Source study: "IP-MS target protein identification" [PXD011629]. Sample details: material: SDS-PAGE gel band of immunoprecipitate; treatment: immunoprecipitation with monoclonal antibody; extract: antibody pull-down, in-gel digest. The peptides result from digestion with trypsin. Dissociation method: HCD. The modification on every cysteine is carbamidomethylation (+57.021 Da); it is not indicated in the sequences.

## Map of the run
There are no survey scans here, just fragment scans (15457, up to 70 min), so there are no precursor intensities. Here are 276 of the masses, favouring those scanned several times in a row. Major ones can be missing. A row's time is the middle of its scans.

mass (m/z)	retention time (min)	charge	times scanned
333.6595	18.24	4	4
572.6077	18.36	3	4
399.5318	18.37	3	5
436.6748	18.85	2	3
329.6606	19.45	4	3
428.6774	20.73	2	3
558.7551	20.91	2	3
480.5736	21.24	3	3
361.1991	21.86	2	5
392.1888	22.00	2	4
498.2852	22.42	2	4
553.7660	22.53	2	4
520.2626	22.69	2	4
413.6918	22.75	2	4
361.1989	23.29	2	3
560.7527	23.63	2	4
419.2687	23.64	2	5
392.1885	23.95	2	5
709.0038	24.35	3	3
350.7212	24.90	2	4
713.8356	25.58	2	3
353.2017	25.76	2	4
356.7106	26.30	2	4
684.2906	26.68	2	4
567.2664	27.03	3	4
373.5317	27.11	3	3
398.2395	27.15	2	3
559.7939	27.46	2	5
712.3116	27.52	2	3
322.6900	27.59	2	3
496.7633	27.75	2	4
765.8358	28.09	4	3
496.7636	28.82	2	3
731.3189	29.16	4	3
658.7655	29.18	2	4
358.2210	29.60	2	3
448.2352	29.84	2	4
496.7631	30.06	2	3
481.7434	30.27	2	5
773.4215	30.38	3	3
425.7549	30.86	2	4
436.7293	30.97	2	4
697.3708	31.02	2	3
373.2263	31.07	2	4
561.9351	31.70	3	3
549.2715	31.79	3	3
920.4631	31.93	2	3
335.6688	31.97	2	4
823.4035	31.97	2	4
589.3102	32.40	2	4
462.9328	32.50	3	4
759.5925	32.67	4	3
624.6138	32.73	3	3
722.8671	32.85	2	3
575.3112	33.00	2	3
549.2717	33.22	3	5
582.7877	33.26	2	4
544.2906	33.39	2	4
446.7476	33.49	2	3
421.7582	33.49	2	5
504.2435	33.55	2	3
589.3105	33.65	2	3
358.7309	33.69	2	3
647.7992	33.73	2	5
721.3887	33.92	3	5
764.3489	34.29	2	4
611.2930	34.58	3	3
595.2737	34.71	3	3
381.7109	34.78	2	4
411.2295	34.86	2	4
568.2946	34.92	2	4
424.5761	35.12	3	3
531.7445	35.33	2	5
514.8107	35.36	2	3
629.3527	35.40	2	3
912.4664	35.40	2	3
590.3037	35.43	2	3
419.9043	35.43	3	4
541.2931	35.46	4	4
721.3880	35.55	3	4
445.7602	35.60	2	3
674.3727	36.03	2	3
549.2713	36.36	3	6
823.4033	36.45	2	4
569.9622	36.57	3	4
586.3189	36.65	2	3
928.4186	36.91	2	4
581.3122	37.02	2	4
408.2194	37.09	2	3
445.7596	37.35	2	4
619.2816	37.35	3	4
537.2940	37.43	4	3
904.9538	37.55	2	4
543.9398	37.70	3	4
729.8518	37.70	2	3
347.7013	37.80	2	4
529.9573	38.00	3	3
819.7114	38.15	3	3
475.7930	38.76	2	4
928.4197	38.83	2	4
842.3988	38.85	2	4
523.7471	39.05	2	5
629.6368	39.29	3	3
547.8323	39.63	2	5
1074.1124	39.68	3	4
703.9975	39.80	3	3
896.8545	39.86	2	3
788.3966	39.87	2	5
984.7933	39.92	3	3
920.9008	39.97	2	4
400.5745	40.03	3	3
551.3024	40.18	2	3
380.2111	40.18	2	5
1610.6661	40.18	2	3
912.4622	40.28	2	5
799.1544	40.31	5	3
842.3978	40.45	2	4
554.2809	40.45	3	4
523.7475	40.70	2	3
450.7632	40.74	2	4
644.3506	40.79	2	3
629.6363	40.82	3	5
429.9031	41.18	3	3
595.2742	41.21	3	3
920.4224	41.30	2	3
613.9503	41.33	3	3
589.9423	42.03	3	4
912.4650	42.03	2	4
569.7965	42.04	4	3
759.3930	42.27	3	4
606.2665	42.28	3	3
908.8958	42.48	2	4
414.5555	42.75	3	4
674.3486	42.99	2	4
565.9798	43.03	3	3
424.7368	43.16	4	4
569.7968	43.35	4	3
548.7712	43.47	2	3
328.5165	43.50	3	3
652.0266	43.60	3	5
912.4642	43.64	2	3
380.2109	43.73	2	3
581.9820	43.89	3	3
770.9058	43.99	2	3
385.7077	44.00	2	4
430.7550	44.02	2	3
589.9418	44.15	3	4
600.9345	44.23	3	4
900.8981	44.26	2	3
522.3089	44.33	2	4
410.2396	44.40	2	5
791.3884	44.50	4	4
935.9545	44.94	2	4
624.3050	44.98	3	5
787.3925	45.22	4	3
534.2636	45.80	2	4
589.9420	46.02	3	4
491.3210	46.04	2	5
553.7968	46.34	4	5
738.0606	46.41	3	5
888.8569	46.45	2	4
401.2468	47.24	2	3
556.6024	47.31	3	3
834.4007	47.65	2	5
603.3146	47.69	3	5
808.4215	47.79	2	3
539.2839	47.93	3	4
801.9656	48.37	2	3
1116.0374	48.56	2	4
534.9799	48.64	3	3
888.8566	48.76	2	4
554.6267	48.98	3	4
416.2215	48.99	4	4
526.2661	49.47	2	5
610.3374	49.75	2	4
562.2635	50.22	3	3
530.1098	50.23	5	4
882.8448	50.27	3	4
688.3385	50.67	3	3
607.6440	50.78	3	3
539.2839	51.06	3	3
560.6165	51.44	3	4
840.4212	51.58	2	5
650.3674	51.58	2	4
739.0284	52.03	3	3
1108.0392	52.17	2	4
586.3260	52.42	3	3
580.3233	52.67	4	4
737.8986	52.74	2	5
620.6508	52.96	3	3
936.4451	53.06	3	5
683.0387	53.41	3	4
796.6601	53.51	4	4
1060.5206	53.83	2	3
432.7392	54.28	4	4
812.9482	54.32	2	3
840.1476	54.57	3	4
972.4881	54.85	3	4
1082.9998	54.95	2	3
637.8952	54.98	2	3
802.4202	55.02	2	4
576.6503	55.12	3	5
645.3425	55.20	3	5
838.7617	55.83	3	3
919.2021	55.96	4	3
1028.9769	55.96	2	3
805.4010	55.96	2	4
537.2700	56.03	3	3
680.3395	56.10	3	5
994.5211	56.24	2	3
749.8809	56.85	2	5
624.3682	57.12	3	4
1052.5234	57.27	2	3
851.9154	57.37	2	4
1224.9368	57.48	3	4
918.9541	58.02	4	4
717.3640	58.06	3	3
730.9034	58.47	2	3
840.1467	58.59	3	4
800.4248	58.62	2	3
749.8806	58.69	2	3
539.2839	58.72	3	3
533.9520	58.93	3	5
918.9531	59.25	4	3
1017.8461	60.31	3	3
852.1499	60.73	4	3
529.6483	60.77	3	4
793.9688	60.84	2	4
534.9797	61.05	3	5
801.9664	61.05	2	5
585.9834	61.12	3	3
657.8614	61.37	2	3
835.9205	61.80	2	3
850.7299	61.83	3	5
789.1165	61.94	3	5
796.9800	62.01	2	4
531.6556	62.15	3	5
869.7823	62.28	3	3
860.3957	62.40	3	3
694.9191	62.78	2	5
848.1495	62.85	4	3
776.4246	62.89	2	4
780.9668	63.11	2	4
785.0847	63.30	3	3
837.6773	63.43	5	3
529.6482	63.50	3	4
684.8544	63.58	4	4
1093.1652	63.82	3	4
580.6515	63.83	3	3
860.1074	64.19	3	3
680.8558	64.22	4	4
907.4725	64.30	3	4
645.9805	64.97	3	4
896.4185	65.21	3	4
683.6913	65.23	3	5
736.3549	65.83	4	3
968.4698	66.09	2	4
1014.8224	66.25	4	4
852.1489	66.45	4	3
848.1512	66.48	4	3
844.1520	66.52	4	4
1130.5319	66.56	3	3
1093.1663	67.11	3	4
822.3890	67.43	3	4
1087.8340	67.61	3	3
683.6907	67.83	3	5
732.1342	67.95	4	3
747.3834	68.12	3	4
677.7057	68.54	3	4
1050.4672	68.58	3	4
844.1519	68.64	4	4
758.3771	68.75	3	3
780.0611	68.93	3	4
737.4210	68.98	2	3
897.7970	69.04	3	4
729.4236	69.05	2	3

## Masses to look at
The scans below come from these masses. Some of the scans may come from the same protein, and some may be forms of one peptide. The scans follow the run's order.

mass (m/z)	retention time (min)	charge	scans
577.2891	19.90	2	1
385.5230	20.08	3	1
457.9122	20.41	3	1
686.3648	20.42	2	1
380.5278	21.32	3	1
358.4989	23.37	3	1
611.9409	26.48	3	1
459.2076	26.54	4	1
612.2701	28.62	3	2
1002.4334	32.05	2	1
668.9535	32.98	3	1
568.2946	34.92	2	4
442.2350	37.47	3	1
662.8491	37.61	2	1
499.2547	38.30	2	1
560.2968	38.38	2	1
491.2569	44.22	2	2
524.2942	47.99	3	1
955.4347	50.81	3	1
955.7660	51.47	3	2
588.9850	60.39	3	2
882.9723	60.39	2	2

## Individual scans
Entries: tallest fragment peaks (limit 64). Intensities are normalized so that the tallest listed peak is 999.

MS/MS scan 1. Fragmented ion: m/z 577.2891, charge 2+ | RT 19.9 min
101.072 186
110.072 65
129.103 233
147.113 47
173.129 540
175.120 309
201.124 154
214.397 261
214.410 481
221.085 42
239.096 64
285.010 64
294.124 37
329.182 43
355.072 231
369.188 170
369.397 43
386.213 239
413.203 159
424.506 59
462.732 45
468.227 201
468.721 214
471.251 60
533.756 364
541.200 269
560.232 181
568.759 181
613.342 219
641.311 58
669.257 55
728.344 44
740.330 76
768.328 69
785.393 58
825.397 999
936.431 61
Fragment assignments:
- Imm-Q, 101.072
- Imm-H, 110.072
- a2, 173.129
- y1, 175.120
- b2, 201.124
- b3, 329.182
- y7 2+, 413.203
- y8-H2O 2+, 468.227
- y8-NH3 2+, 468.721
- y5, 641.311
- y7, 825.397
- y8-NH3, 936.431
Best match: SLQPSSQNHR
P(correct): 0.99
Could also be: n/a
Source protein: A-kinase anchor protein 11 (AKAP11, Q9UKA4, Homo sapiens)

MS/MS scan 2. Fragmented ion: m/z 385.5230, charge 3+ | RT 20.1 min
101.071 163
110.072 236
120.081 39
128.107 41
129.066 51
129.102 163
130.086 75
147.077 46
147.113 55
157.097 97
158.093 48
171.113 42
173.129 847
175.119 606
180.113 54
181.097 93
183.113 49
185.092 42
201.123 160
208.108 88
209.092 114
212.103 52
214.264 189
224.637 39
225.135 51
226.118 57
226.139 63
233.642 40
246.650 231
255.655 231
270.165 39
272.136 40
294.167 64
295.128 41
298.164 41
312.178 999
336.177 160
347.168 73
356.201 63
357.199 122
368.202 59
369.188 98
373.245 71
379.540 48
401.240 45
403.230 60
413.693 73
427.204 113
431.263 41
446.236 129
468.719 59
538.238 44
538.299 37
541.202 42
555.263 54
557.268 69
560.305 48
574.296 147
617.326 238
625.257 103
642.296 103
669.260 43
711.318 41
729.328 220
Against scan 1, this peptide measures about 0.98 Da heavier. The peaks in common include scan 1's b2 and y1. Moved by the same mass, divided by the ion's charge: scan 1's y5 to 642.296, y7 2+ to 413.693.
Fragment assignments:
- Imm-Q, 101.071
- Imm-H, 110.072
- internal PS-CO, 157.097
- y1-NH3, 158.093
- a2, 173.129
- y1, 175.119
- b2-H2O, 183.113
- internal PS, 185.092
- b2, 201.123
- internal QP, 226.118
- y2-H2O, 294.167
- y2, 312.178
- y7 2+, 413.693
- y3, 427.204
- y8-H2O 2+, 468.719
- y4-NH3, 538.238
- y4, 555.263
- y5, 642.296
- y6, 729.328
Best match: SLQPSSQN[Deamidated]HR
P(correct): 0.99
Could also be: n/a
Source protein: A-kinase anchor protein 11 (AKAP11, Q9UKA4, Homo sapiens)

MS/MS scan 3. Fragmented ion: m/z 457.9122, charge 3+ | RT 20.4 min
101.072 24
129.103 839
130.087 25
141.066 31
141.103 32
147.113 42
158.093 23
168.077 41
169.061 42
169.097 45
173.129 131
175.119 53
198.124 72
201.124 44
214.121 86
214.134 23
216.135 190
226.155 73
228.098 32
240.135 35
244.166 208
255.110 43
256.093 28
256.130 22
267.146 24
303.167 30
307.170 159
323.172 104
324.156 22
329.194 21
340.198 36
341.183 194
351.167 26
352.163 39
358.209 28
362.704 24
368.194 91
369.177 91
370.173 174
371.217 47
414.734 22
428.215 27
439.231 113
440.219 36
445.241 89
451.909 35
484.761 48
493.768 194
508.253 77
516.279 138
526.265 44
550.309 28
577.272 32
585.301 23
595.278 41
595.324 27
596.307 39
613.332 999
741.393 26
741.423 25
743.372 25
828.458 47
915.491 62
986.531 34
Fragment assignments:
- a1, 101.072
- y1-H2O, 129.103
- y1-NH3, 130.087
- internal PA-CO, 141.103
- y1, 147.113
- a2, 158.093
- b2-H2O, 168.077
- b2-NH3, 169.061
- internal PA, 169.097
- internal SL-CO, 173.129
- internal SK-H2O, 198.124
- internal SL, 201.124
- y4-H2O 2+, 214.121
- internal SK, 216.135
- y2-H2O, 226.155
- y2, 244.166
- b3-H2O, 255.110
- b3-NH3, 256.093
- internal PAS, 256.130
- internal SSK, 303.167
- y6 2+, 307.170
- y3-H2O, 340.198
- y3-NH3, 341.183
- y3, 358.209
- y7-NH3 2+, 362.704
- b4-H2O, 368.194
- b4-NH3, 369.177
- internal PASN, 370.173
- y7 2+, 371.217
- y8 2+, 414.734
- y4-NH3, 428.215
- b5-H2O, 439.231
- b5-NH3, 440.219
- y4, 445.241
- precursor-H2O 3+, 451.909
- y10-H2O 2+, 484.761
- y10 2+, 493.768
- y5, 516.279
- b6-H2O, 526.265
- y11 2+, 550.309
- y6-H2O, 595.324
- y6-NH3, 596.307
- y6, 613.332
- b8-H2O, 741.393
- y7, 741.423
- y8, 828.458
- y9, 915.491
- y10, 986.531
Best match: QGSLASSKPASNPK
P(correct): 0.99
Could also be: n/a
Source protein: A-kinase anchor protein 11 (AKAP11, Q9UKA4, Homo sapiens)

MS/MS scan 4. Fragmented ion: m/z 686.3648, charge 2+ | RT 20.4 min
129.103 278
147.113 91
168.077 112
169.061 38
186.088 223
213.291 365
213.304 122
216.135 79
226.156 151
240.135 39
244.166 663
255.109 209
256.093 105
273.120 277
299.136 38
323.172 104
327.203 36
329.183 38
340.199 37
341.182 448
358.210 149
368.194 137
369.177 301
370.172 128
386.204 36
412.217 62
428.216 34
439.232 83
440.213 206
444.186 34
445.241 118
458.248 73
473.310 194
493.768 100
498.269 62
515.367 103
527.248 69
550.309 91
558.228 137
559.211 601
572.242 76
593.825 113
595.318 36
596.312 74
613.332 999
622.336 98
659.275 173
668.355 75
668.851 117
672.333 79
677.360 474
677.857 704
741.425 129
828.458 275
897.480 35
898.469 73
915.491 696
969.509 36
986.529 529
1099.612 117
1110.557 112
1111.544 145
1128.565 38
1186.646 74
The same neutral mass as scan 3, in a different charge state and at about the same time. Shared peaks include that scan's y4, y6, y7, y8, y9, y10, y10 2+ and y11 2+.
Fragment assignments:
- y1-H2O, 129.103
- y1, 147.113
- b2-H2O, 168.077
- b2-NH3, 169.061
- b2, 186.088
- internal SK, 216.135
- y2-H2O, 226.156
- y2, 244.166
- b3-H2O, 255.109
- b3-NH3, 256.093
- b3, 273.120
- internal SNP, 299.136
- internal GSLA, 329.183
- y3-H2O, 340.199
- y3-NH3, 341.182
- y3, 358.210
- b4-H2O, 368.194
- b4-NH3, 369.177
- internal PASN, 370.172
- b4, 386.204
- y4-NH3, 428.216
- b5-H2O, 439.232
- b5-NH3, 440.213
- y4, 445.241
- y9 2+, 458.248
- y10 2+, 493.768
- y5-H2O, 498.269
- b6-NH3, 527.248
- y11 2+, 550.309
- y12 2+, 593.825
- y6-H2O, 595.318
- y6, 613.332
- y13 2+, 622.336
- precursor-H2O 2+, 677.360
- precursor-NH3 2+, 677.857
- y7, 741.425
- y8, 828.458
- y9-H2O, 897.480
- y9-NH3, 898.469
- y9, 915.491
- y10-NH3, 969.509
- y10, 986.529
- y11, 1099.612
- b12-H2O, 1110.557
- b12-NH3, 1111.544
- b12, 1128.565
- y12, 1186.646
Best match: QGSLASSKPASNPK
P(correct): 0.99
Could also be: n/a
Source protein: A-kinase anchor protein 11 (AKAP11, Q9UKA4, Homo sapiens)

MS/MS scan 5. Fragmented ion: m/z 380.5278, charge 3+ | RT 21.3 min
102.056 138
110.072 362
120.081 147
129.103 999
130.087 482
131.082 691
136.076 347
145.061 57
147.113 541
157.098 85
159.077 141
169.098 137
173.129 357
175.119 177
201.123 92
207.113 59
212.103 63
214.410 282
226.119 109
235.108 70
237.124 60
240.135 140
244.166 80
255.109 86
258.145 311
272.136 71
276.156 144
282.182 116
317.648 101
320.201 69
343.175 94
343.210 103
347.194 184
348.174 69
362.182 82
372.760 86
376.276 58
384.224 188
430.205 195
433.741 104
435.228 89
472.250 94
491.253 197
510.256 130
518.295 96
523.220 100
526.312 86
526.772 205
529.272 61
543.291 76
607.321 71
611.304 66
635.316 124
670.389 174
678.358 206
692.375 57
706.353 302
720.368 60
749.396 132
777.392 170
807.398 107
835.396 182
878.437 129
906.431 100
Fragment assignments:
- Imm-E, 102.056
- y1-H2O, 129.103
- y1-NH3, 130.087
- a2, 131.082
- Imm-Y, 136.076
- y1, 147.113
- b2, 159.077
- y2-H2O, 258.145
- y2, 276.156
- internal ADR, 343.175
- y3, 347.194
- b4, 430.205
- y7 2+, 433.741
- internal DRVT, 472.250
- y8 2+, 491.253
- y4, 510.256
- y9 2+, 526.772
- b5, 529.272
- y5, 611.304
Best match: SADRVTYAEK
P(correct): 0.99
Could also be: n/a
Source protein: A-kinase anchor protein 11 (AKAP11, Q9UKA4, Homo sapiens)

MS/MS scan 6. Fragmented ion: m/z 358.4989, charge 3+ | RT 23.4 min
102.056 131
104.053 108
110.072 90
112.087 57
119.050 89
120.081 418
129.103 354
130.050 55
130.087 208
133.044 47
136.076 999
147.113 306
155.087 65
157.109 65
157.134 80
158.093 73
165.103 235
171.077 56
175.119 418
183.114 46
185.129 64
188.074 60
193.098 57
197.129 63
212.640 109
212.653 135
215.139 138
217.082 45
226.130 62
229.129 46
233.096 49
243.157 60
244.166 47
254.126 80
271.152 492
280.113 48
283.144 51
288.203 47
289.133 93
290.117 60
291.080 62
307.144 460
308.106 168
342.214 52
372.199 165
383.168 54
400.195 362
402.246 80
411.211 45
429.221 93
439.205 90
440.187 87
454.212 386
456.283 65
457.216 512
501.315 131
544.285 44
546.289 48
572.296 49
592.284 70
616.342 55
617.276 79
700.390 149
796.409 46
Fragment assignments:
- Imm-E, 102.056
- Imm-R-NH3, 112.087
- Imm-F, 120.081
- y1-H2O, 129.103
- y1-NH3, 130.087
- Imm-C(cam), 133.044
- Imm-Y, 136.076
- y1, 147.113
- a2, 243.157
- b2-NH3, 254.126
- b2, 271.152
- internal FC-CO, 280.113
- y2-H2O, 289.133
- y2-NH3, 290.117
- y2, 307.144
- internal FC, 308.106
- a3, 372.199
- b3-NH3, 383.168
- b3, 400.195
- a4, 429.221
- b4-H2O, 439.205
- b4-NH3, 440.187
- y3, 454.212
- b4, 457.216
- y4, 617.276
Best match: RNEGYFCK
P(correct): 0.99
Could also be: n/a
Source protein: A-kinase anchor protein 11 (AKAP11, Q9UKA4, Homo sapiens)

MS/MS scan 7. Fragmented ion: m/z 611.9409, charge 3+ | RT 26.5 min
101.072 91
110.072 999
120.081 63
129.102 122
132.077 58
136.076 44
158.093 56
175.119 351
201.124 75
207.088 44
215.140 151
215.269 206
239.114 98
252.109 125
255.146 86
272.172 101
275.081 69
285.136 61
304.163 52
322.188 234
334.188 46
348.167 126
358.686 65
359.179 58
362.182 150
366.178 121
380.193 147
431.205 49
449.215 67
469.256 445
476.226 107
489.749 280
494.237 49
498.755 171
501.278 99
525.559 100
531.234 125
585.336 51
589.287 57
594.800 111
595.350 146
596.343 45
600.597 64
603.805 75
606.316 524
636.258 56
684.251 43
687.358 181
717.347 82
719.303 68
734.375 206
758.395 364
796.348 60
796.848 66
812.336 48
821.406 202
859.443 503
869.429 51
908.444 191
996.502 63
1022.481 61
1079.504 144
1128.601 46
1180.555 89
Fragment assignments:
- Imm-Q, 101.072
- Imm-H, 110.072
- Imm-F, 120.081
- y1-NH3, 158.093
- y1, 175.119
- a2, 215.140
- internal HN, 252.109
- internal NC, 275.081
- internal HF, 285.136
- y2, 322.188
- y5-NH3 2+, 359.179
- b3-H2O, 362.182
- b3, 380.193
- y3, 469.256
- b4-H2O, 476.226
- b4, 494.237
- y13 3+, 531.234
- y4-NH3, 589.287
- y4, 606.316
- b5-H2O, 636.258
- y5-NH3, 717.347
- y12-NH3 2+, 719.303
- y5, 734.375
- y13 2+, 796.348
- y13 2+ M+1, 796.848
- b7, 812.336
- y6, 821.406
- y7, 908.444
- y8, 1022.481
- y9, 1079.504
- y10, 1180.555
Best match: ELHNCTGNSSQHFFR
P(correct): 0.99
Could also be: n/a
Source protein: A-kinase anchor protein 11 (AKAP11, Q9UKA4, Homo sapiens)

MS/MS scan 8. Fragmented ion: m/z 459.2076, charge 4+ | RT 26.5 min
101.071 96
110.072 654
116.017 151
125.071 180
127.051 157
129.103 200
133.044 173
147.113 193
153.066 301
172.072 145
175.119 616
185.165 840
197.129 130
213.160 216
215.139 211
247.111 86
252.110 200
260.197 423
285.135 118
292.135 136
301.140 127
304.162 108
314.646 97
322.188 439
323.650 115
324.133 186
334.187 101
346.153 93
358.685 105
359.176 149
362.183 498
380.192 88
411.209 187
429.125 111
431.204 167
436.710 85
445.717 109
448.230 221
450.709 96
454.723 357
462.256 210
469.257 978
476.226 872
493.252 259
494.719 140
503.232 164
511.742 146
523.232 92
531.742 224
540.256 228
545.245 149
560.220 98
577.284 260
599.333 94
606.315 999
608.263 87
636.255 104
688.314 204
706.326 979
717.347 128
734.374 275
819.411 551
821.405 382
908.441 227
The same neutral mass as scan 7, at another charge and at about the same time. Shared peaks include scan 7's b3, y1, y2, y3, y4, y5, y6 and y7.
Fragment assignments:
- Imm-Q, 101.071
- Imm-H, 110.072
- Imm-C(cam), 133.044
- internal GN, 172.072
- y1, 175.119
- a2, 215.139
- internal HN, 252.110
- internal HF, 285.135
- y2, 322.188
- y5-NH3 2+, 359.176
- b3-H2O, 362.183
- b3, 380.192
- y6 2+, 411.209
- y7-H2O 2+, 445.717
- y7 2+, 454.723
- y3, 469.257
- b4-H2O, 476.226
- y8-NH3 2+, 503.232
- y8 2+, 511.742
- y9-NH3 2+, 531.742
- y9 2+, 540.256
- y4, 606.315
- b5-H2O, 636.255
- y5-NH3, 717.347
- y5, 734.374
- y6, 821.405
- y7, 908.441
Best match: ELHNCTGNSSQHFFR
P(correct): 0.99
Could also be: n/a
Source protein: A-kinase anchor protein 11 (AKAP11, Q9UKA4, Homo sapiens)
Probably co-isolated: VLEDSDLK, 2+, precursor 459.74. Ions: y1 147.113, b2 213.160, y2 260.197, y4 462.256, y5 577.284, y6 706.326, y7 819.411

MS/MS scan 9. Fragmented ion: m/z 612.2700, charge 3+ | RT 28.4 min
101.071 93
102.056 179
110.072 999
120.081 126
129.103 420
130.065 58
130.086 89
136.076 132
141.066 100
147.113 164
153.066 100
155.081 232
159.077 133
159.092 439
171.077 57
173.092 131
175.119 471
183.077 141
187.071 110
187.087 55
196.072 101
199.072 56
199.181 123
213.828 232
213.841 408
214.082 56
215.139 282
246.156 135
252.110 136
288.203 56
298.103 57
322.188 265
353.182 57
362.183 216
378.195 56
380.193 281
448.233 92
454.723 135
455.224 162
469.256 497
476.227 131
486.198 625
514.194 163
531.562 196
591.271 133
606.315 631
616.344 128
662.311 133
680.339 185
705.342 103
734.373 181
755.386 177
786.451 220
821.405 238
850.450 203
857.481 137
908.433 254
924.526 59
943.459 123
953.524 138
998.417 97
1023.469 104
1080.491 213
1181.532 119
Compared with scan 8, this peptide measures about 0.99 Da heavier. The peaks in common include that scan's y1, y2, y3, y4, y5, y6, y7 and y7 2+.
Fragment assignments:
- Imm-Q, 101.071
- a1, 102.056
- Imm-H, 110.072
- Imm-F, 120.081
- internal TG-H2O, 141.066
- internal TG, 159.077
- y1, 175.119
- a2, 215.139
- internal HN, 252.110
- y2, 322.188
- b3-H2O, 362.183
- b3, 380.193
- y7 2+, 454.723
- y3, 469.256
- b4-H2O, 476.227
- y13 3+, 531.562
- y10 2+, 591.271
- y4, 606.315
- y5, 734.373
- y6, 821.405
- y7, 908.433
- y8, 1023.469
- y9, 1080.491
- y10, 1181.532
Best match: ELHNCTGN[Deamidated]SSQHFFR
P(correct): 0.99
Could also be: n/a
Source protein: A-kinase anchor protein 11 (AKAP11, Q9UKA4, Homo sapiens)

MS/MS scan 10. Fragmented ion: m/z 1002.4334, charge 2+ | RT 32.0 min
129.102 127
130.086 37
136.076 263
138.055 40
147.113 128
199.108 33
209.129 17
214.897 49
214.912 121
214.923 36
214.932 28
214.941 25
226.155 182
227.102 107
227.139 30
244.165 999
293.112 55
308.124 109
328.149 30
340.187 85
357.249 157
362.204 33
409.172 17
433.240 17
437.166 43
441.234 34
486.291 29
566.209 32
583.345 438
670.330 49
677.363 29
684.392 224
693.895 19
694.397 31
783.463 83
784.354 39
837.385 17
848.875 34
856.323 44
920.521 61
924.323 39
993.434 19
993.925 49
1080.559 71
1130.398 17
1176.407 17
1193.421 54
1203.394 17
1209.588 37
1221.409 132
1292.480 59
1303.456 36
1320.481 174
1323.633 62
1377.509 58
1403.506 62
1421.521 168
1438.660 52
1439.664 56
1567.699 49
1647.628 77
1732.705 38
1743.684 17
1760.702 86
Fragment assignments:
- y1-H2O, 129.102
- y1-NH3, 130.086
- Imm-Y, 136.076
- y1, 147.113
- internal TP, 199.108
- y2-H2O, 226.155
- internal PE, 227.102
- y2-NH3, 227.139
- y2, 244.165
- internal YE, 293.112
- b3, 308.124
- internal TPE, 328.149
- internal PEL, 340.187
- y3, 357.249
- a4, 409.172
- b4, 437.166
- internal TPEL, 441.234
- y4, 486.291
- b5, 566.209
- y5, 583.345
- y6, 684.392
- y7, 783.463
- y13 2+, 784.354
- y14 2+, 848.875
- y8, 920.521
- b8, 924.323
- precursor-H2O 2+, 993.434
- precursor-NH3 2+, 993.925
- y9, 1080.559
- a10, 1193.421
- b10-H2O, 1203.394
- y10, 1209.588
- b10, 1221.409
- a11, 1292.480
- b11-NH3, 1303.456
- b11, 1320.481
- y11, 1323.633
- b12-H2O, 1403.506
- b12, 1421.521
- y12, 1438.660
- y12 M+1, 1439.664
- y13, 1567.699
- b14, 1647.628
- a15, 1732.705
- b15-NH3, 1743.684
- b15, 1760.702
Best match: SGYEEDNECHVTPELPK
P(correct): 0.99
Could also be: n/a
Source protein: A-kinase anchor protein 11 (AKAP11, Q9UKA4, Homo sapiens)

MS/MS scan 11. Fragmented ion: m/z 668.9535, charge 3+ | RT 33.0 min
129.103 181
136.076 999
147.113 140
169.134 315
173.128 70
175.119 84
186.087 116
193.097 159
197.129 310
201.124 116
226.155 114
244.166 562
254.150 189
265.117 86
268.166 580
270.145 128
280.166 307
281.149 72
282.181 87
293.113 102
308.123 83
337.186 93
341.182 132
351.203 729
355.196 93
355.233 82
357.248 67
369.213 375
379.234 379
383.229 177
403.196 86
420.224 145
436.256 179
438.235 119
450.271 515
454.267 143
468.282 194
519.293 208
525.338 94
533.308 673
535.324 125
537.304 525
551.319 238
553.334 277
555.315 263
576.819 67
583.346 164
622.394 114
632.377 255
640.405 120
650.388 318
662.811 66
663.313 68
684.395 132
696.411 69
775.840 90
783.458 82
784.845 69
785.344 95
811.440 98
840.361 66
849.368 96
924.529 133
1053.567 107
Compared with scan 10, the neutral mass is about 0.99 Da heavier. Shared peaks include that scan's b3, y1, y2, y3, y5, y6 and y7. Moved by the same mass, divided by the ion's charge: scan 10's y13 2+ to 784.845, y14 2+ to 849.368.
Fragment assignments:
- y1-H2O, 129.103
- Imm-Y, 136.076
- y1, 147.113
- y2-H2O, 226.155
- y2, 244.166
- b3, 308.123
- y3, 357.248
- y7-H2O 2+, 383.229
- y4-H2O, 468.282
- y5, 583.346
- y11 2+, 662.811
- y11 2+ M+1, 663.313
- y6, 684.395
- y13-H2O 2+, 775.840
- y7, 783.458
- y13 2+, 784.845
- y13 2+ M+1, 785.344
- y14-H2O 2+, 840.361
- y14 2+, 849.368
Best match: SGYEEDN[Deamidated]ECHVTPELPK
P(correct): 0.95
Could also be: n/a
Source protein: A-kinase anchor protein 11 (AKAP11, Q9UKA4, Homo sapiens)

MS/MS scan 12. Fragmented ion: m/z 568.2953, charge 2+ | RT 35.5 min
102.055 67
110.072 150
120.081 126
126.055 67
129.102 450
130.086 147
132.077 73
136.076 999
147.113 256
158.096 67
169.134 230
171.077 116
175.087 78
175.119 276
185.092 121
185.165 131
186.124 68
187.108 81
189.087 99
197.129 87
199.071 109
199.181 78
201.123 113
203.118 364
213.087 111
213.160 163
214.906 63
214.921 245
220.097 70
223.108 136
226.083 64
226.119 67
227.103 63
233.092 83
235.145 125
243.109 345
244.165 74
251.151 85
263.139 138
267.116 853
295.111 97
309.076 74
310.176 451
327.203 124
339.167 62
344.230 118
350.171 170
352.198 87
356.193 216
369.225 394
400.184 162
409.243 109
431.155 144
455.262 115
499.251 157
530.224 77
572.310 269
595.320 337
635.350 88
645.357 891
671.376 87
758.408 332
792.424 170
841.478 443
Fragment assignments:
- Imm-F, 120.081
- y1-H2O, 129.102
- y1-NH3, 130.086
- y1, 147.113
- a2, 267.116
- b2, 295.111
- internal PSSQ, 400.184
- internal PSSQV, 499.251
- y6, 645.357
- y8, 841.478
Best match: M[Oxidation]FPVPSSQVK
P(correct): 0.90
Could also be: n/a
Source protein: A-kinase anchor protein 11 (AKAP11, Q9UKA4, Homo sapiens)

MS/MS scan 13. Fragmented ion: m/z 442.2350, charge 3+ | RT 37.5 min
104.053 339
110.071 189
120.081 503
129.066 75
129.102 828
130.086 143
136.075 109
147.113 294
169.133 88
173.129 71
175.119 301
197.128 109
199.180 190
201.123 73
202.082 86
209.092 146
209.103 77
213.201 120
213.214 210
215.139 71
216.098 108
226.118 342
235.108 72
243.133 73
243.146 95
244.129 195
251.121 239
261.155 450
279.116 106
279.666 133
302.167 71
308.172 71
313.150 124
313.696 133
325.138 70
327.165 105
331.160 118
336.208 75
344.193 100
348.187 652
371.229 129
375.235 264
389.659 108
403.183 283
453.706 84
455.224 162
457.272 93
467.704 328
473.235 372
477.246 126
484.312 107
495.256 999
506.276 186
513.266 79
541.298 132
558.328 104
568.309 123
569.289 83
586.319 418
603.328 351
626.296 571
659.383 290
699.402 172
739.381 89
Fragment assignments:
- Imm-M, 104.053
- Imm-F, 120.081
- y1-H2O, 129.102
- y1-NH3, 130.086
- y1, 147.113
- internal SN, 202.082
- internal EL-CO, 215.139
- b2, 216.098
- internal FS, 235.108
- internal EL, 243.133
- y2-H2O, 243.146
- y2-NH3, 244.129
- internal MF-CO, 251.121
- y2, 261.155
- internal MF, 279.116
- b3-NH3, 327.165
- y3-NH3, 331.160
- b3, 344.193
- y3, 348.187
- internal KEL, 371.229
- b4-H2O, 455.224
- b4, 473.235
- y4-H2O, 477.246
- internal KELL, 484.312
- y4, 495.256
- a5, 558.328
- b5-H2O, 568.309
- b5-NH3, 569.289
- b5, 586.319
- y5, 626.296
- b6, 699.402
- y6, 739.381
Best match: TNKELLMFSNK
P(correct): 0.99
Could also be: n/a
Source protein: A-kinase anchor protein 11 (AKAP11, Q9UKA4, Homo sapiens)

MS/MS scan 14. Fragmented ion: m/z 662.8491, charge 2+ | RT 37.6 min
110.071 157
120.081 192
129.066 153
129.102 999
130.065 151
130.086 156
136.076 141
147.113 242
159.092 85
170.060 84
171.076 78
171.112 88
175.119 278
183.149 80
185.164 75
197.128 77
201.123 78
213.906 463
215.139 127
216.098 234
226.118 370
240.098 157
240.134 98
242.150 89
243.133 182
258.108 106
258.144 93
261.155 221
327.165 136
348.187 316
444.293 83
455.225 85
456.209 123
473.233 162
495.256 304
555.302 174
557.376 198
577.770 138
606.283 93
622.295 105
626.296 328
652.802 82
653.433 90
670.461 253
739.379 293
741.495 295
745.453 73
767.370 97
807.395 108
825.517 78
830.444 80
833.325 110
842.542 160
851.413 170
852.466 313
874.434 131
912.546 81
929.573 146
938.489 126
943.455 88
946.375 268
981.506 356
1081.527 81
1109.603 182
Same neutral mass as scan 13, at another charge and at about the same time. The peaks in common include scan 13's b2, b4, y1, y2, y3, y4, y5 and y6.
Fragment assignments:
- Imm-F, 120.081
- y1-H2O, 129.102
- y1-NH3, 130.086
- y1, 147.113
- b2, 216.098
- y2, 261.155
- b3-NH3, 327.165
- y3, 348.187
- b4-H2O, 455.225
- b4-NH3, 456.209
- b4, 473.233
- y4, 495.256
- y9 2+, 555.302
- y5, 626.296
- y6, 739.379
- b7, 830.444
- y7, 852.466
- y8, 981.506
- y9, 1109.603
Best match: TNKELLMFSNK
P(correct): 0.99
Could also be: n/a
Source protein: A-kinase anchor protein 11 (AKAP11, Q9UKA4, Homo sapiens)

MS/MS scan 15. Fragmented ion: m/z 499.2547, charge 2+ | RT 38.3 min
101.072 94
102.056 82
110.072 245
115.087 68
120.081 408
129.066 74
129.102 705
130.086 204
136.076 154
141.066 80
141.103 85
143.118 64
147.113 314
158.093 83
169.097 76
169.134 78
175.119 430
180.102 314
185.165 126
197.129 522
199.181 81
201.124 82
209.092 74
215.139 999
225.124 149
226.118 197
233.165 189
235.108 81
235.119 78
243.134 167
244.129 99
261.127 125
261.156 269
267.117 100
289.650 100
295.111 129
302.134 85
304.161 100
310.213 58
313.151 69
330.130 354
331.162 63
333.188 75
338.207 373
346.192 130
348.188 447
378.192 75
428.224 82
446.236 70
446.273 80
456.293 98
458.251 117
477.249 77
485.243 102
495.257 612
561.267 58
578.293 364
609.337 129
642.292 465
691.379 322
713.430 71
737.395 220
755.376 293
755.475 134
Compared with scan 13, this peptide measures about 327.19 Da lighter. The peaks in common include scan 13's y1, y2, y3 and y4.
Fragment assignments:
- a1, 102.056
- Imm-F, 120.081
- y1-H2O, 129.102
- y1-NH3, 130.086
- y1, 147.113
- a2, 215.139
- b2-H2O, 225.124
- internal FS, 235.108
- b2, 243.134
- y2-NH3, 244.129
- internal LM[Oxidation], 261.127
- y2, 261.156
- internal M[Oxidation]F-CO, 267.117
- internal M[Oxidation]F, 295.111
- y3-NH3, 331.162
- b3-H2O, 338.207
- y6-CH4SO 2+, 346.192
- y3, 348.188
- y6 2+, 378.192
- y4-H2O, 477.249
- b4-H2O, 485.243
- y4, 495.257
- y5-CH4SO, 578.293
- y5, 642.292
- y6-CH4SO, 691.379
- y6, 755.376
Best match: ELLM[Oxidation]FSNK
P(correct): 0.99
Could also be: n/a
Source protein: A-kinase anchor protein 11 (AKAP11, Q9UKA4, Homo sapiens)

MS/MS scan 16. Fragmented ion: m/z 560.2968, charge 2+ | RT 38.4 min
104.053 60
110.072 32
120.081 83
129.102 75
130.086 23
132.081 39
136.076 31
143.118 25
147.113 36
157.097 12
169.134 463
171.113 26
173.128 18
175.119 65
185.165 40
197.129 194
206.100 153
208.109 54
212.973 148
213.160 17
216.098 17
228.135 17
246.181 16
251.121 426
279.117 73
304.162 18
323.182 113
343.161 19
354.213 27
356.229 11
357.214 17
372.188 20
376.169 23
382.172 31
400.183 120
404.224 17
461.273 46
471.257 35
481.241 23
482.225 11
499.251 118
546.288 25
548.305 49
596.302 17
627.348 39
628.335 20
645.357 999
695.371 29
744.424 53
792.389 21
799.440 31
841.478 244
Against scan 12, this peptide measures about 16.00 Da lighter. The peaks in common include scan 12's y1, y6 and y8. Moved by the same mass: that scan's b2 to 279.117.
Fragment assignments:
- Imm-M, 104.053
- Imm-F, 120.081
- y1-H2O, 129.102
- y1-NH3, 130.086
- y1, 147.113
- internal PV-CO, 169.134
- internal PV, 197.129
- internal SQ, 216.098
- internal QV, 228.135
- y2, 246.181
- a2, 251.121
- b2, 279.117
- y6 2+, 323.182
- y3-H2O, 356.229
- y3-NH3, 357.214
- b3, 376.169
- internal PSSQ, 400.183
- y4, 461.273
- internal PSSQV, 499.251
- y5, 548.305
- internal PVPSSQ, 596.302
- y6-H2O, 627.348
- y6-NH3, 628.335
- y6, 645.357
- y7, 744.424
- y8, 841.478
Best match: MFPVPSSQVK
P(correct): 0.99
Could also be: n/a
Source protein: A-kinase anchor protein 11 (AKAP11, Q9UKA4, Homo sapiens)

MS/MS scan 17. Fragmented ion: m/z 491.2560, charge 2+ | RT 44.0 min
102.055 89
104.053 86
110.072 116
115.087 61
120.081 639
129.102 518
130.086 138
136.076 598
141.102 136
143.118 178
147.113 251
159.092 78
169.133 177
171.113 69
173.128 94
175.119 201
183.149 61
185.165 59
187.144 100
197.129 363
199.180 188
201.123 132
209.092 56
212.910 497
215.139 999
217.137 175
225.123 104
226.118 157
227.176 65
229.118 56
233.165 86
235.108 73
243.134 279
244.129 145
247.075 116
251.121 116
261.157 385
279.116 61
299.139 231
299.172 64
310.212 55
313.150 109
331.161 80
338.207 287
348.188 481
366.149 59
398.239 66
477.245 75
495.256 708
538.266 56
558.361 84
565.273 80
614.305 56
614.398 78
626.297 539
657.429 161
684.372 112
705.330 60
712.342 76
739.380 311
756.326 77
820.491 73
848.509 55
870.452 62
Relative to scan 15, this peptide measures about 16.00 Da lighter. Shared peaks include scan 15's b2, y1, y2, y3 and y4. Shifted by that mass: that scan's y5 to 626.297, y6 to 739.380.
Fragment assignments:
- a1, 102.055
- Imm-M, 104.053
- Imm-F, 120.081
- y1-H2O, 129.102
- y1-NH3, 130.086
- y1, 147.113
- internal LL-CO, 199.180
- a2, 215.139
- b2-H2O, 225.123
- internal LL, 227.176
- internal FS, 235.108
- b2, 243.134
- y2-NH3, 244.129
- internal MF-CO, 251.121
- y2, 261.157
- internal MF, 279.116
- y3-NH3, 331.161
- b3-H2O, 338.207
- y3, 348.188
- internal MFS, 366.149
- y4-H2O, 477.245
- y4, 495.256
- y5, 626.297
- y6, 739.380
Best match: ELLMFSNK
P(correct): 0.99
Could also be: n/a
Source protein: A-kinase anchor protein 11 (AKAP11, Q9UKA4, Homo sapiens)

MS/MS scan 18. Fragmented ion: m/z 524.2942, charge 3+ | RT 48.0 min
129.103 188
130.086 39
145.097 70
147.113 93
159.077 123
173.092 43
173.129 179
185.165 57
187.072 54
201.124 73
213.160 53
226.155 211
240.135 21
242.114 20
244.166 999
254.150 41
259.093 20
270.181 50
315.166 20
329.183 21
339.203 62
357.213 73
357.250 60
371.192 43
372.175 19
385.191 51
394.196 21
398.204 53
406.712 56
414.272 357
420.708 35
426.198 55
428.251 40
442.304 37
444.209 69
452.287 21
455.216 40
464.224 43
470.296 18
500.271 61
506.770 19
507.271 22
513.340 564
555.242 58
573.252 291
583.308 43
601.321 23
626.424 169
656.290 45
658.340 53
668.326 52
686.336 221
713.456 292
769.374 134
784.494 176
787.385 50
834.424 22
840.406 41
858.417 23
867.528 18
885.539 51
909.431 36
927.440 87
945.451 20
Fragment assignments:
- y1-H2O, 129.103
- y1-NH3, 130.086
- internal TA-CO, 145.097
- y1, 147.113
- a2, 159.077
- internal TA, 173.092
- internal SL-CO, 173.129
- internal LV-CO, 185.165
- b2, 187.072
- internal SL, 201.124
- internal LV, 213.160
- y2-H2O, 226.155
- y2, 244.166
- internal EE, 259.093
- internal LVG, 270.181
- b3, 315.166
- internal AKE, 329.183
- internal SLVG, 357.213
- y3, 357.250
- internal EEL, 372.175
- b7-H2O 2+, 385.191
- b7 2+, 394.196
- y4, 414.272
- b8-H2O 2+, 420.708
- b4-H2O, 426.198
- b4, 444.209
- b9-H2O 2+, 464.224
- internal KEEL, 500.271
- y5, 513.340
- b5-H2O, 555.242
- b5, 573.252
- y6, 626.424
- a6, 658.340
- b6-H2O, 668.326
- b6, 686.336
- y7, 713.456
- b7-H2O, 769.374
- y8, 784.494
- b7, 787.385
- b8-H2O, 840.406
- b8, 858.417
- y9-H2O, 867.528
- y9, 885.539
- b9-H2O, 927.440
- b9, 945.451
Best match: DAKEELTASLVGLPK
P(correct): 0.99
Could also be: n/a
Source protein: A-kinase anchor protein 11 (AKAP11, Q9UKA4, Homo sapiens)

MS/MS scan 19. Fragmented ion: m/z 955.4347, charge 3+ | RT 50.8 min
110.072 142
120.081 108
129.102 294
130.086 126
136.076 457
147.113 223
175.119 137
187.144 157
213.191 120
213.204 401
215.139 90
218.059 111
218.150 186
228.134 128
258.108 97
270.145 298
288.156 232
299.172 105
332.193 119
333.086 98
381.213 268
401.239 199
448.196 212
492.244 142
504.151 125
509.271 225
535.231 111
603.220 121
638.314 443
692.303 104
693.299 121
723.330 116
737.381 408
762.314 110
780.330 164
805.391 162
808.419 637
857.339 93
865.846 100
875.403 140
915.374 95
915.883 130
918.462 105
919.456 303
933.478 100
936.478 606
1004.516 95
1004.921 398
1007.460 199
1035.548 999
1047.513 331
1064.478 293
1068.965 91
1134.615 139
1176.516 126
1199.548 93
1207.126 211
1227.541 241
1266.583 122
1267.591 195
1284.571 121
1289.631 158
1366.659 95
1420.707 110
Fragment assignments:
- Imm-H, 110.072
- Imm-F, 120.081
- y1-H2O, 129.102
- y1-NH3, 130.086
- Imm-Y, 136.076
- y1, 147.113
- internal GC, 218.059
- y2, 218.150
- internal LN, 228.134
- internal EQ, 258.108
- internal VQA, 299.172
- internal CGD, 333.086
- y3, 381.213
- b3, 448.196
- y4-NH3, 492.244
- y4, 509.271
- b4, 535.231
- y5, 638.314
- b6, 693.299
- y6, 737.381
- b7-H2O, 762.314
- b7, 780.330
- y7, 808.419
- b16-NH3 2+, 857.339
- b16 2+, 865.846
- b8-H2O, 875.403
- b17 2+, 915.374
- b17 2+ M+1, 915.883
- y8-H2O, 918.462
- y8-NH3, 919.456
- y8, 936.478
- b9, 1007.460
- y9, 1035.548
- b10, 1064.478
- y10, 1134.615
- a11, 1199.548
- b11, 1227.541
- b12, 1284.571
- y13, 1420.707
Best match: FYHSTGSLNGYGCGDNVVQAVEQYAK
P(correct): 0.99
Could also be: n/a
Source protein: A-kinase anchor protein 11 (AKAP11, Q9UKA4, Homo sapiens)

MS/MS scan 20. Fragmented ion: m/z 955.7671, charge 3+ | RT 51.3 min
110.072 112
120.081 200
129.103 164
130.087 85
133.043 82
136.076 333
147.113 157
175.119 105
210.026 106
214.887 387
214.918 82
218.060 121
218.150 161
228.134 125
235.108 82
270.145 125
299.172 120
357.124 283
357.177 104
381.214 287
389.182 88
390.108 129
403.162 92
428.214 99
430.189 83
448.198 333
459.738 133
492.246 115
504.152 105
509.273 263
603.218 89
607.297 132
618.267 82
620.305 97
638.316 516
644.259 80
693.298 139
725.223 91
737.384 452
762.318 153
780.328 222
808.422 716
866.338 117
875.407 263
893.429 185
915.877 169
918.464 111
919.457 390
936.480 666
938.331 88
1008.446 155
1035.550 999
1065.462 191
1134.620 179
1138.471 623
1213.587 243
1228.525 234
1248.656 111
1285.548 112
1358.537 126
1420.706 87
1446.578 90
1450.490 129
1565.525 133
Compared with scan 19, this peptide measures about 1.00 Da heavier. The peaks in common include that scan's y4, y5, y6, y7, y8, y9, y10 and y13. Moved by the same mass, divided by the ion's charge: that scan's b9 to 1008.446, b10 to 1065.462, b11 to 1228.525, b12 to 1285.548, b16 2+ to 866.338.
Fragment assignments:
- Imm-H, 110.072
- Imm-F, 120.081
- y1-H2O, 129.103
- y1-NH3, 130.087
- Imm-C(cam), 133.043
- Imm-Y, 136.076
- y1, 147.113
- internal GC, 218.060
- y2, 218.150
- internal VQ, 228.134
- internal YA, 235.108
- internal VQA, 299.172
- internal VEQ, 357.177
- y3, 381.214
- internal GCGD, 390.108
- internal DNVV, 428.214
- b3-H2O, 430.189
- b3, 448.198
- y8-H2O 2+, 459.738
- y4-NH3, 492.246
- y4, 509.273
- b5-H2O, 618.267
- y5-H2O, 620.305
- y5, 638.316
- b6, 693.298
- y6, 737.384
- b7-H2O, 762.318
- b7, 780.328
- y7, 808.422
- b16 2+, 866.338
- b8-H2O, 875.407
- b17 2+, 915.877
- y8-H2O, 918.464
- y8-NH3, 919.457
- y8, 936.480
- b9, 1008.446
- y9, 1035.550
- b10, 1065.462
- y10, 1134.620
- b11, 1228.525
- y11, 1248.656
- b12, 1285.548
- y13, 1420.706
Best match: FYHSTGSLN[Deamidated]GYGCGDNVVQAVEQYAK
P(correct): 0.99
Could also be: n/a
Source protein: A-kinase anchor protein 11 (AKAP11, Q9UKA4, Homo sapiens)

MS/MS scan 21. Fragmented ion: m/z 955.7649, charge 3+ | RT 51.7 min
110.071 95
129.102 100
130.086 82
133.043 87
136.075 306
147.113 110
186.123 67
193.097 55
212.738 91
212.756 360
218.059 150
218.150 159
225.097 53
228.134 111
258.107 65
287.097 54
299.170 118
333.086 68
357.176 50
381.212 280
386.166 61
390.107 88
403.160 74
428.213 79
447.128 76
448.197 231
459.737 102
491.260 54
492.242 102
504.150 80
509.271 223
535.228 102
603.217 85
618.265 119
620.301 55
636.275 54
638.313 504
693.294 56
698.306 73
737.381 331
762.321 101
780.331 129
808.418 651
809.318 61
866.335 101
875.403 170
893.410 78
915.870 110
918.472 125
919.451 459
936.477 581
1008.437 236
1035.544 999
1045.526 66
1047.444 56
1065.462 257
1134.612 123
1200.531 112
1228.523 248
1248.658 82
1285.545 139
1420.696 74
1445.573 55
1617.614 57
The same precursor as scan 20 and at about the same time. Shared peaks include that scan's y5, y6, y7, y8, y9, y10, y11 and y13.
Fragment assignments:
- Imm-H, 110.071
- y1-H2O, 129.102
- y1-NH3, 130.086
- Imm-C(cam), 133.043
- Imm-Y, 136.075
- y1, 147.113
- internal GC, 218.059
- y2, 218.150
- internal HS, 225.097
- internal VQ, 228.134
- internal EQ, 258.107
- internal GDN, 287.097
- internal VQA, 299.170
- internal CGD, 333.086
- internal VEQ, 357.176
- y3, 381.212
- internal GDNV, 386.166
- internal GCGD, 390.107
- internal DNVV, 428.213
- internal CGDN, 447.128
- b3, 448.197
- y8-H2O 2+, 459.737
- y4-H2O, 491.260
- y4-NH3, 492.242
- y4, 509.271
- b4, 535.228
- b5-H2O, 618.265
- y5-H2O, 620.301
- b5, 636.275
- y5, 638.313
- b6, 693.294
- y6, 737.381
- b7-H2O, 762.321
- b7, 780.331
- y7, 808.418
- b15 2+, 809.318
- b16 2+, 866.335
- b8-H2O, 875.403
- b8, 893.410
- b17 2+, 915.870
- y8-H2O, 918.472
- y8-NH3, 919.451
- y8, 936.477
- b9, 1008.437
- y9, 1035.544
- b10-H2O, 1047.444
- b10, 1065.462
- y10, 1134.612
- y23-H2O 2+, 1200.531
- b11, 1228.523
- y11, 1248.658
- b12, 1285.545
- y13, 1420.696
- b13, 1445.573
- b15, 1617.614
Best match: FYHSTGSLN[Deamidated]GYGCGDNVVQAVEQYAK
P(correct): 0.99
Could also be: n/a
Source protein: A-kinase anchor protein 11 (AKAP11, Q9UKA4, Homo sapiens)

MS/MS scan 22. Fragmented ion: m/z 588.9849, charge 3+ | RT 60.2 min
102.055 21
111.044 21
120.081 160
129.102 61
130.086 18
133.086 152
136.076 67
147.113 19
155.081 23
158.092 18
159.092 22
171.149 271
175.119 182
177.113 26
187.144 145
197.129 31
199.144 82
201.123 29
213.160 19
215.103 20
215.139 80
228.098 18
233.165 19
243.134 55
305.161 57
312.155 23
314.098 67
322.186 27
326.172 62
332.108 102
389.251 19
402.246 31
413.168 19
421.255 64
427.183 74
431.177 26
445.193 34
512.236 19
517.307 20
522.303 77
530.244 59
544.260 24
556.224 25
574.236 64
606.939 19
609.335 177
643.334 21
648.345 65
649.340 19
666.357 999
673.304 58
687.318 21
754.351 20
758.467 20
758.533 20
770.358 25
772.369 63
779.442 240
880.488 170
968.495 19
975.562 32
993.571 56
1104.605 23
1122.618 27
Fragment assignments:
- Imm-E, 102.055
- Imm-F, 120.081
- y1-NH3, 158.092
- a2, 171.149
- y1, 175.119
- internal TL-CO, 187.144
- internal TL-H2O, 197.129
- b2, 199.144
- internal TV, 201.123
- internal VD, 215.103
- internal TL, 215.139
- internal LE, 243.134
- y2-NH3, 305.161
- internal DDT-H2O, 314.098
- y2, 322.186
- internal DDT, 332.108
- y3, 421.255
- internal VDDT, 431.177
- internal DDTL, 445.193
- b5-H2O, 512.236
- y4, 522.303
- b5, 530.244
- y5, 609.335
- b6, 643.334
- y6-H2O, 648.345
- y6, 666.357
- b7, 772.369
- y7, 779.442
- y8, 880.488
- b9-H2O, 968.495
- y9-H2O, 975.562
- y9, 993.571
- y10-H2O, 1104.605
- y10, 1122.618
Best match: VVDDTLELTLGSTVFR
P(correct): 0.99
Could also be: n/a
Source protein: A-kinase anchor protein 11 (AKAP11, Q9UKA4, Homo sapiens)

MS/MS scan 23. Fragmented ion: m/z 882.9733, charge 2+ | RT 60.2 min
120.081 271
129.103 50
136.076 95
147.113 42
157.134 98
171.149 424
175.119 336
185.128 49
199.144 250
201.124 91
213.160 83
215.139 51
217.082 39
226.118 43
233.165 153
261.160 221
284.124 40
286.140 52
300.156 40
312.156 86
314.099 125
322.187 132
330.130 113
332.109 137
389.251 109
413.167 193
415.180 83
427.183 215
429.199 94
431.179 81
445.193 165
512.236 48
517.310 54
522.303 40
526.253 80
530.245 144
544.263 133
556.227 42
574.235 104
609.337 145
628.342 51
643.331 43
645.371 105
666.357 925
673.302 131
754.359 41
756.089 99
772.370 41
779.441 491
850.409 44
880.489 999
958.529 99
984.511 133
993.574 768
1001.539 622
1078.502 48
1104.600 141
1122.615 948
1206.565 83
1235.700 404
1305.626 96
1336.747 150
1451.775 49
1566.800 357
The same neutral mass as scan 22, in a different charge state and at about the same time. Recurring here: scan 22's y2, y4, y5, y6, y7, y8, y9 and y10.
Fragment assignments:
- Imm-F, 120.081
- a2, 171.149
- y1, 175.119
- b2, 199.144
- internal TV, 201.124
- internal TL, 215.139
- internal DT, 217.082
- internal DDT-H2O, 314.099
- y2, 322.187
- internal VDD, 330.130
- internal DDT, 332.109
- b4, 429.199
- internal VDDT, 431.179
- internal DDTL, 445.193
- b5-H2O, 512.236
- y4, 522.303
- b5, 530.245
- y5, 609.337
- b6, 643.331
- y6, 666.357
- b7-H2O, 754.359
- b7, 772.370
- y7, 779.441
- y8, 880.489
- y9, 993.574
- y10-H2O, 1104.600
- y10, 1122.615
- y11, 1235.700
- y12, 1336.747
- y13, 1451.775
- y14, 1566.800
Best match: VVDDTLELTLGSTVFR
P(correct): 0.99
Could also be: n/a
Source protein: A-kinase anchor protein 11 (AKAP11, Q9UKA4, Homo sapiens)

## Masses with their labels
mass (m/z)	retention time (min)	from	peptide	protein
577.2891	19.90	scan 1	SLQPSSQNHR	AKAP11
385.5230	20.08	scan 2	SLQPSSQN[Deamidated]HR	AKAP11
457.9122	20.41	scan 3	QGSLASSKPASNPK	AKAP11
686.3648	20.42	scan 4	QGSLASSKPASNPK	AKAP11
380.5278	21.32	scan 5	SADRVTYAEK	AKAP11
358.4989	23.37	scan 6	RNEGYFCK	AKAP11
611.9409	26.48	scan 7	ELHNCTGNSSQHFFR	AKAP11
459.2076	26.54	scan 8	ELHNCTGNSSQHFFR	AKAP11
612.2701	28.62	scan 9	ELHNCTGN[Deamidated]SSQHFFR	AKAP11
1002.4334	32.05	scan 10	SGYEEDNECHVTPELPK	AKAP11
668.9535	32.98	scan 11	SGYEEDN[Deamidated]ECHVTPELPK	AKAP11
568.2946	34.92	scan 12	M[Oxidation]FPVPSSQVK	AKAP11
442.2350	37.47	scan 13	TNKELLMFSNK	AKAP11
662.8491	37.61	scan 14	TNKELLMFSNK	AKAP11
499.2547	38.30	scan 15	ELLM[Oxidation]FSNK	AKAP11
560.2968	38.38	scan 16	MFPVPSSQVK	AKAP11
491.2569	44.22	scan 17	ELLMFSNK	AKAP11
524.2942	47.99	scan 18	DAKEELTASLVGLPK	AKAP11
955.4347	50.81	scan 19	FYHSTGSLNGYGCGDNVVQAVEQYAK	AKAP11
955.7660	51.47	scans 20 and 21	FYHSTGSLN[Deamidated]GYGCGDNVVQAVEQYAK	AKAP11
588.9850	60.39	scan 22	VVDDTLELTLGSTVFR	AKAP11
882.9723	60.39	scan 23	VVDDTLELTLGSTVFR	AKAP11

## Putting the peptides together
- Scans 1, 2, 3, 4, 5, 6, 7, 8, 9, 10, 11, 12, 13, 14, 15, 16, 17, 18, 19, 20, 21, 22 and 23: 12 peptides of A-kinase anchor protein 11 (AKAP11, Q9UKA4, Homo sapiens). These scans cover residues 1395-1415, 1429-1436, 1468-1482, 1493-1545, 1547-1562, 1569-1578 and 1594-1622 of its 1901 residues.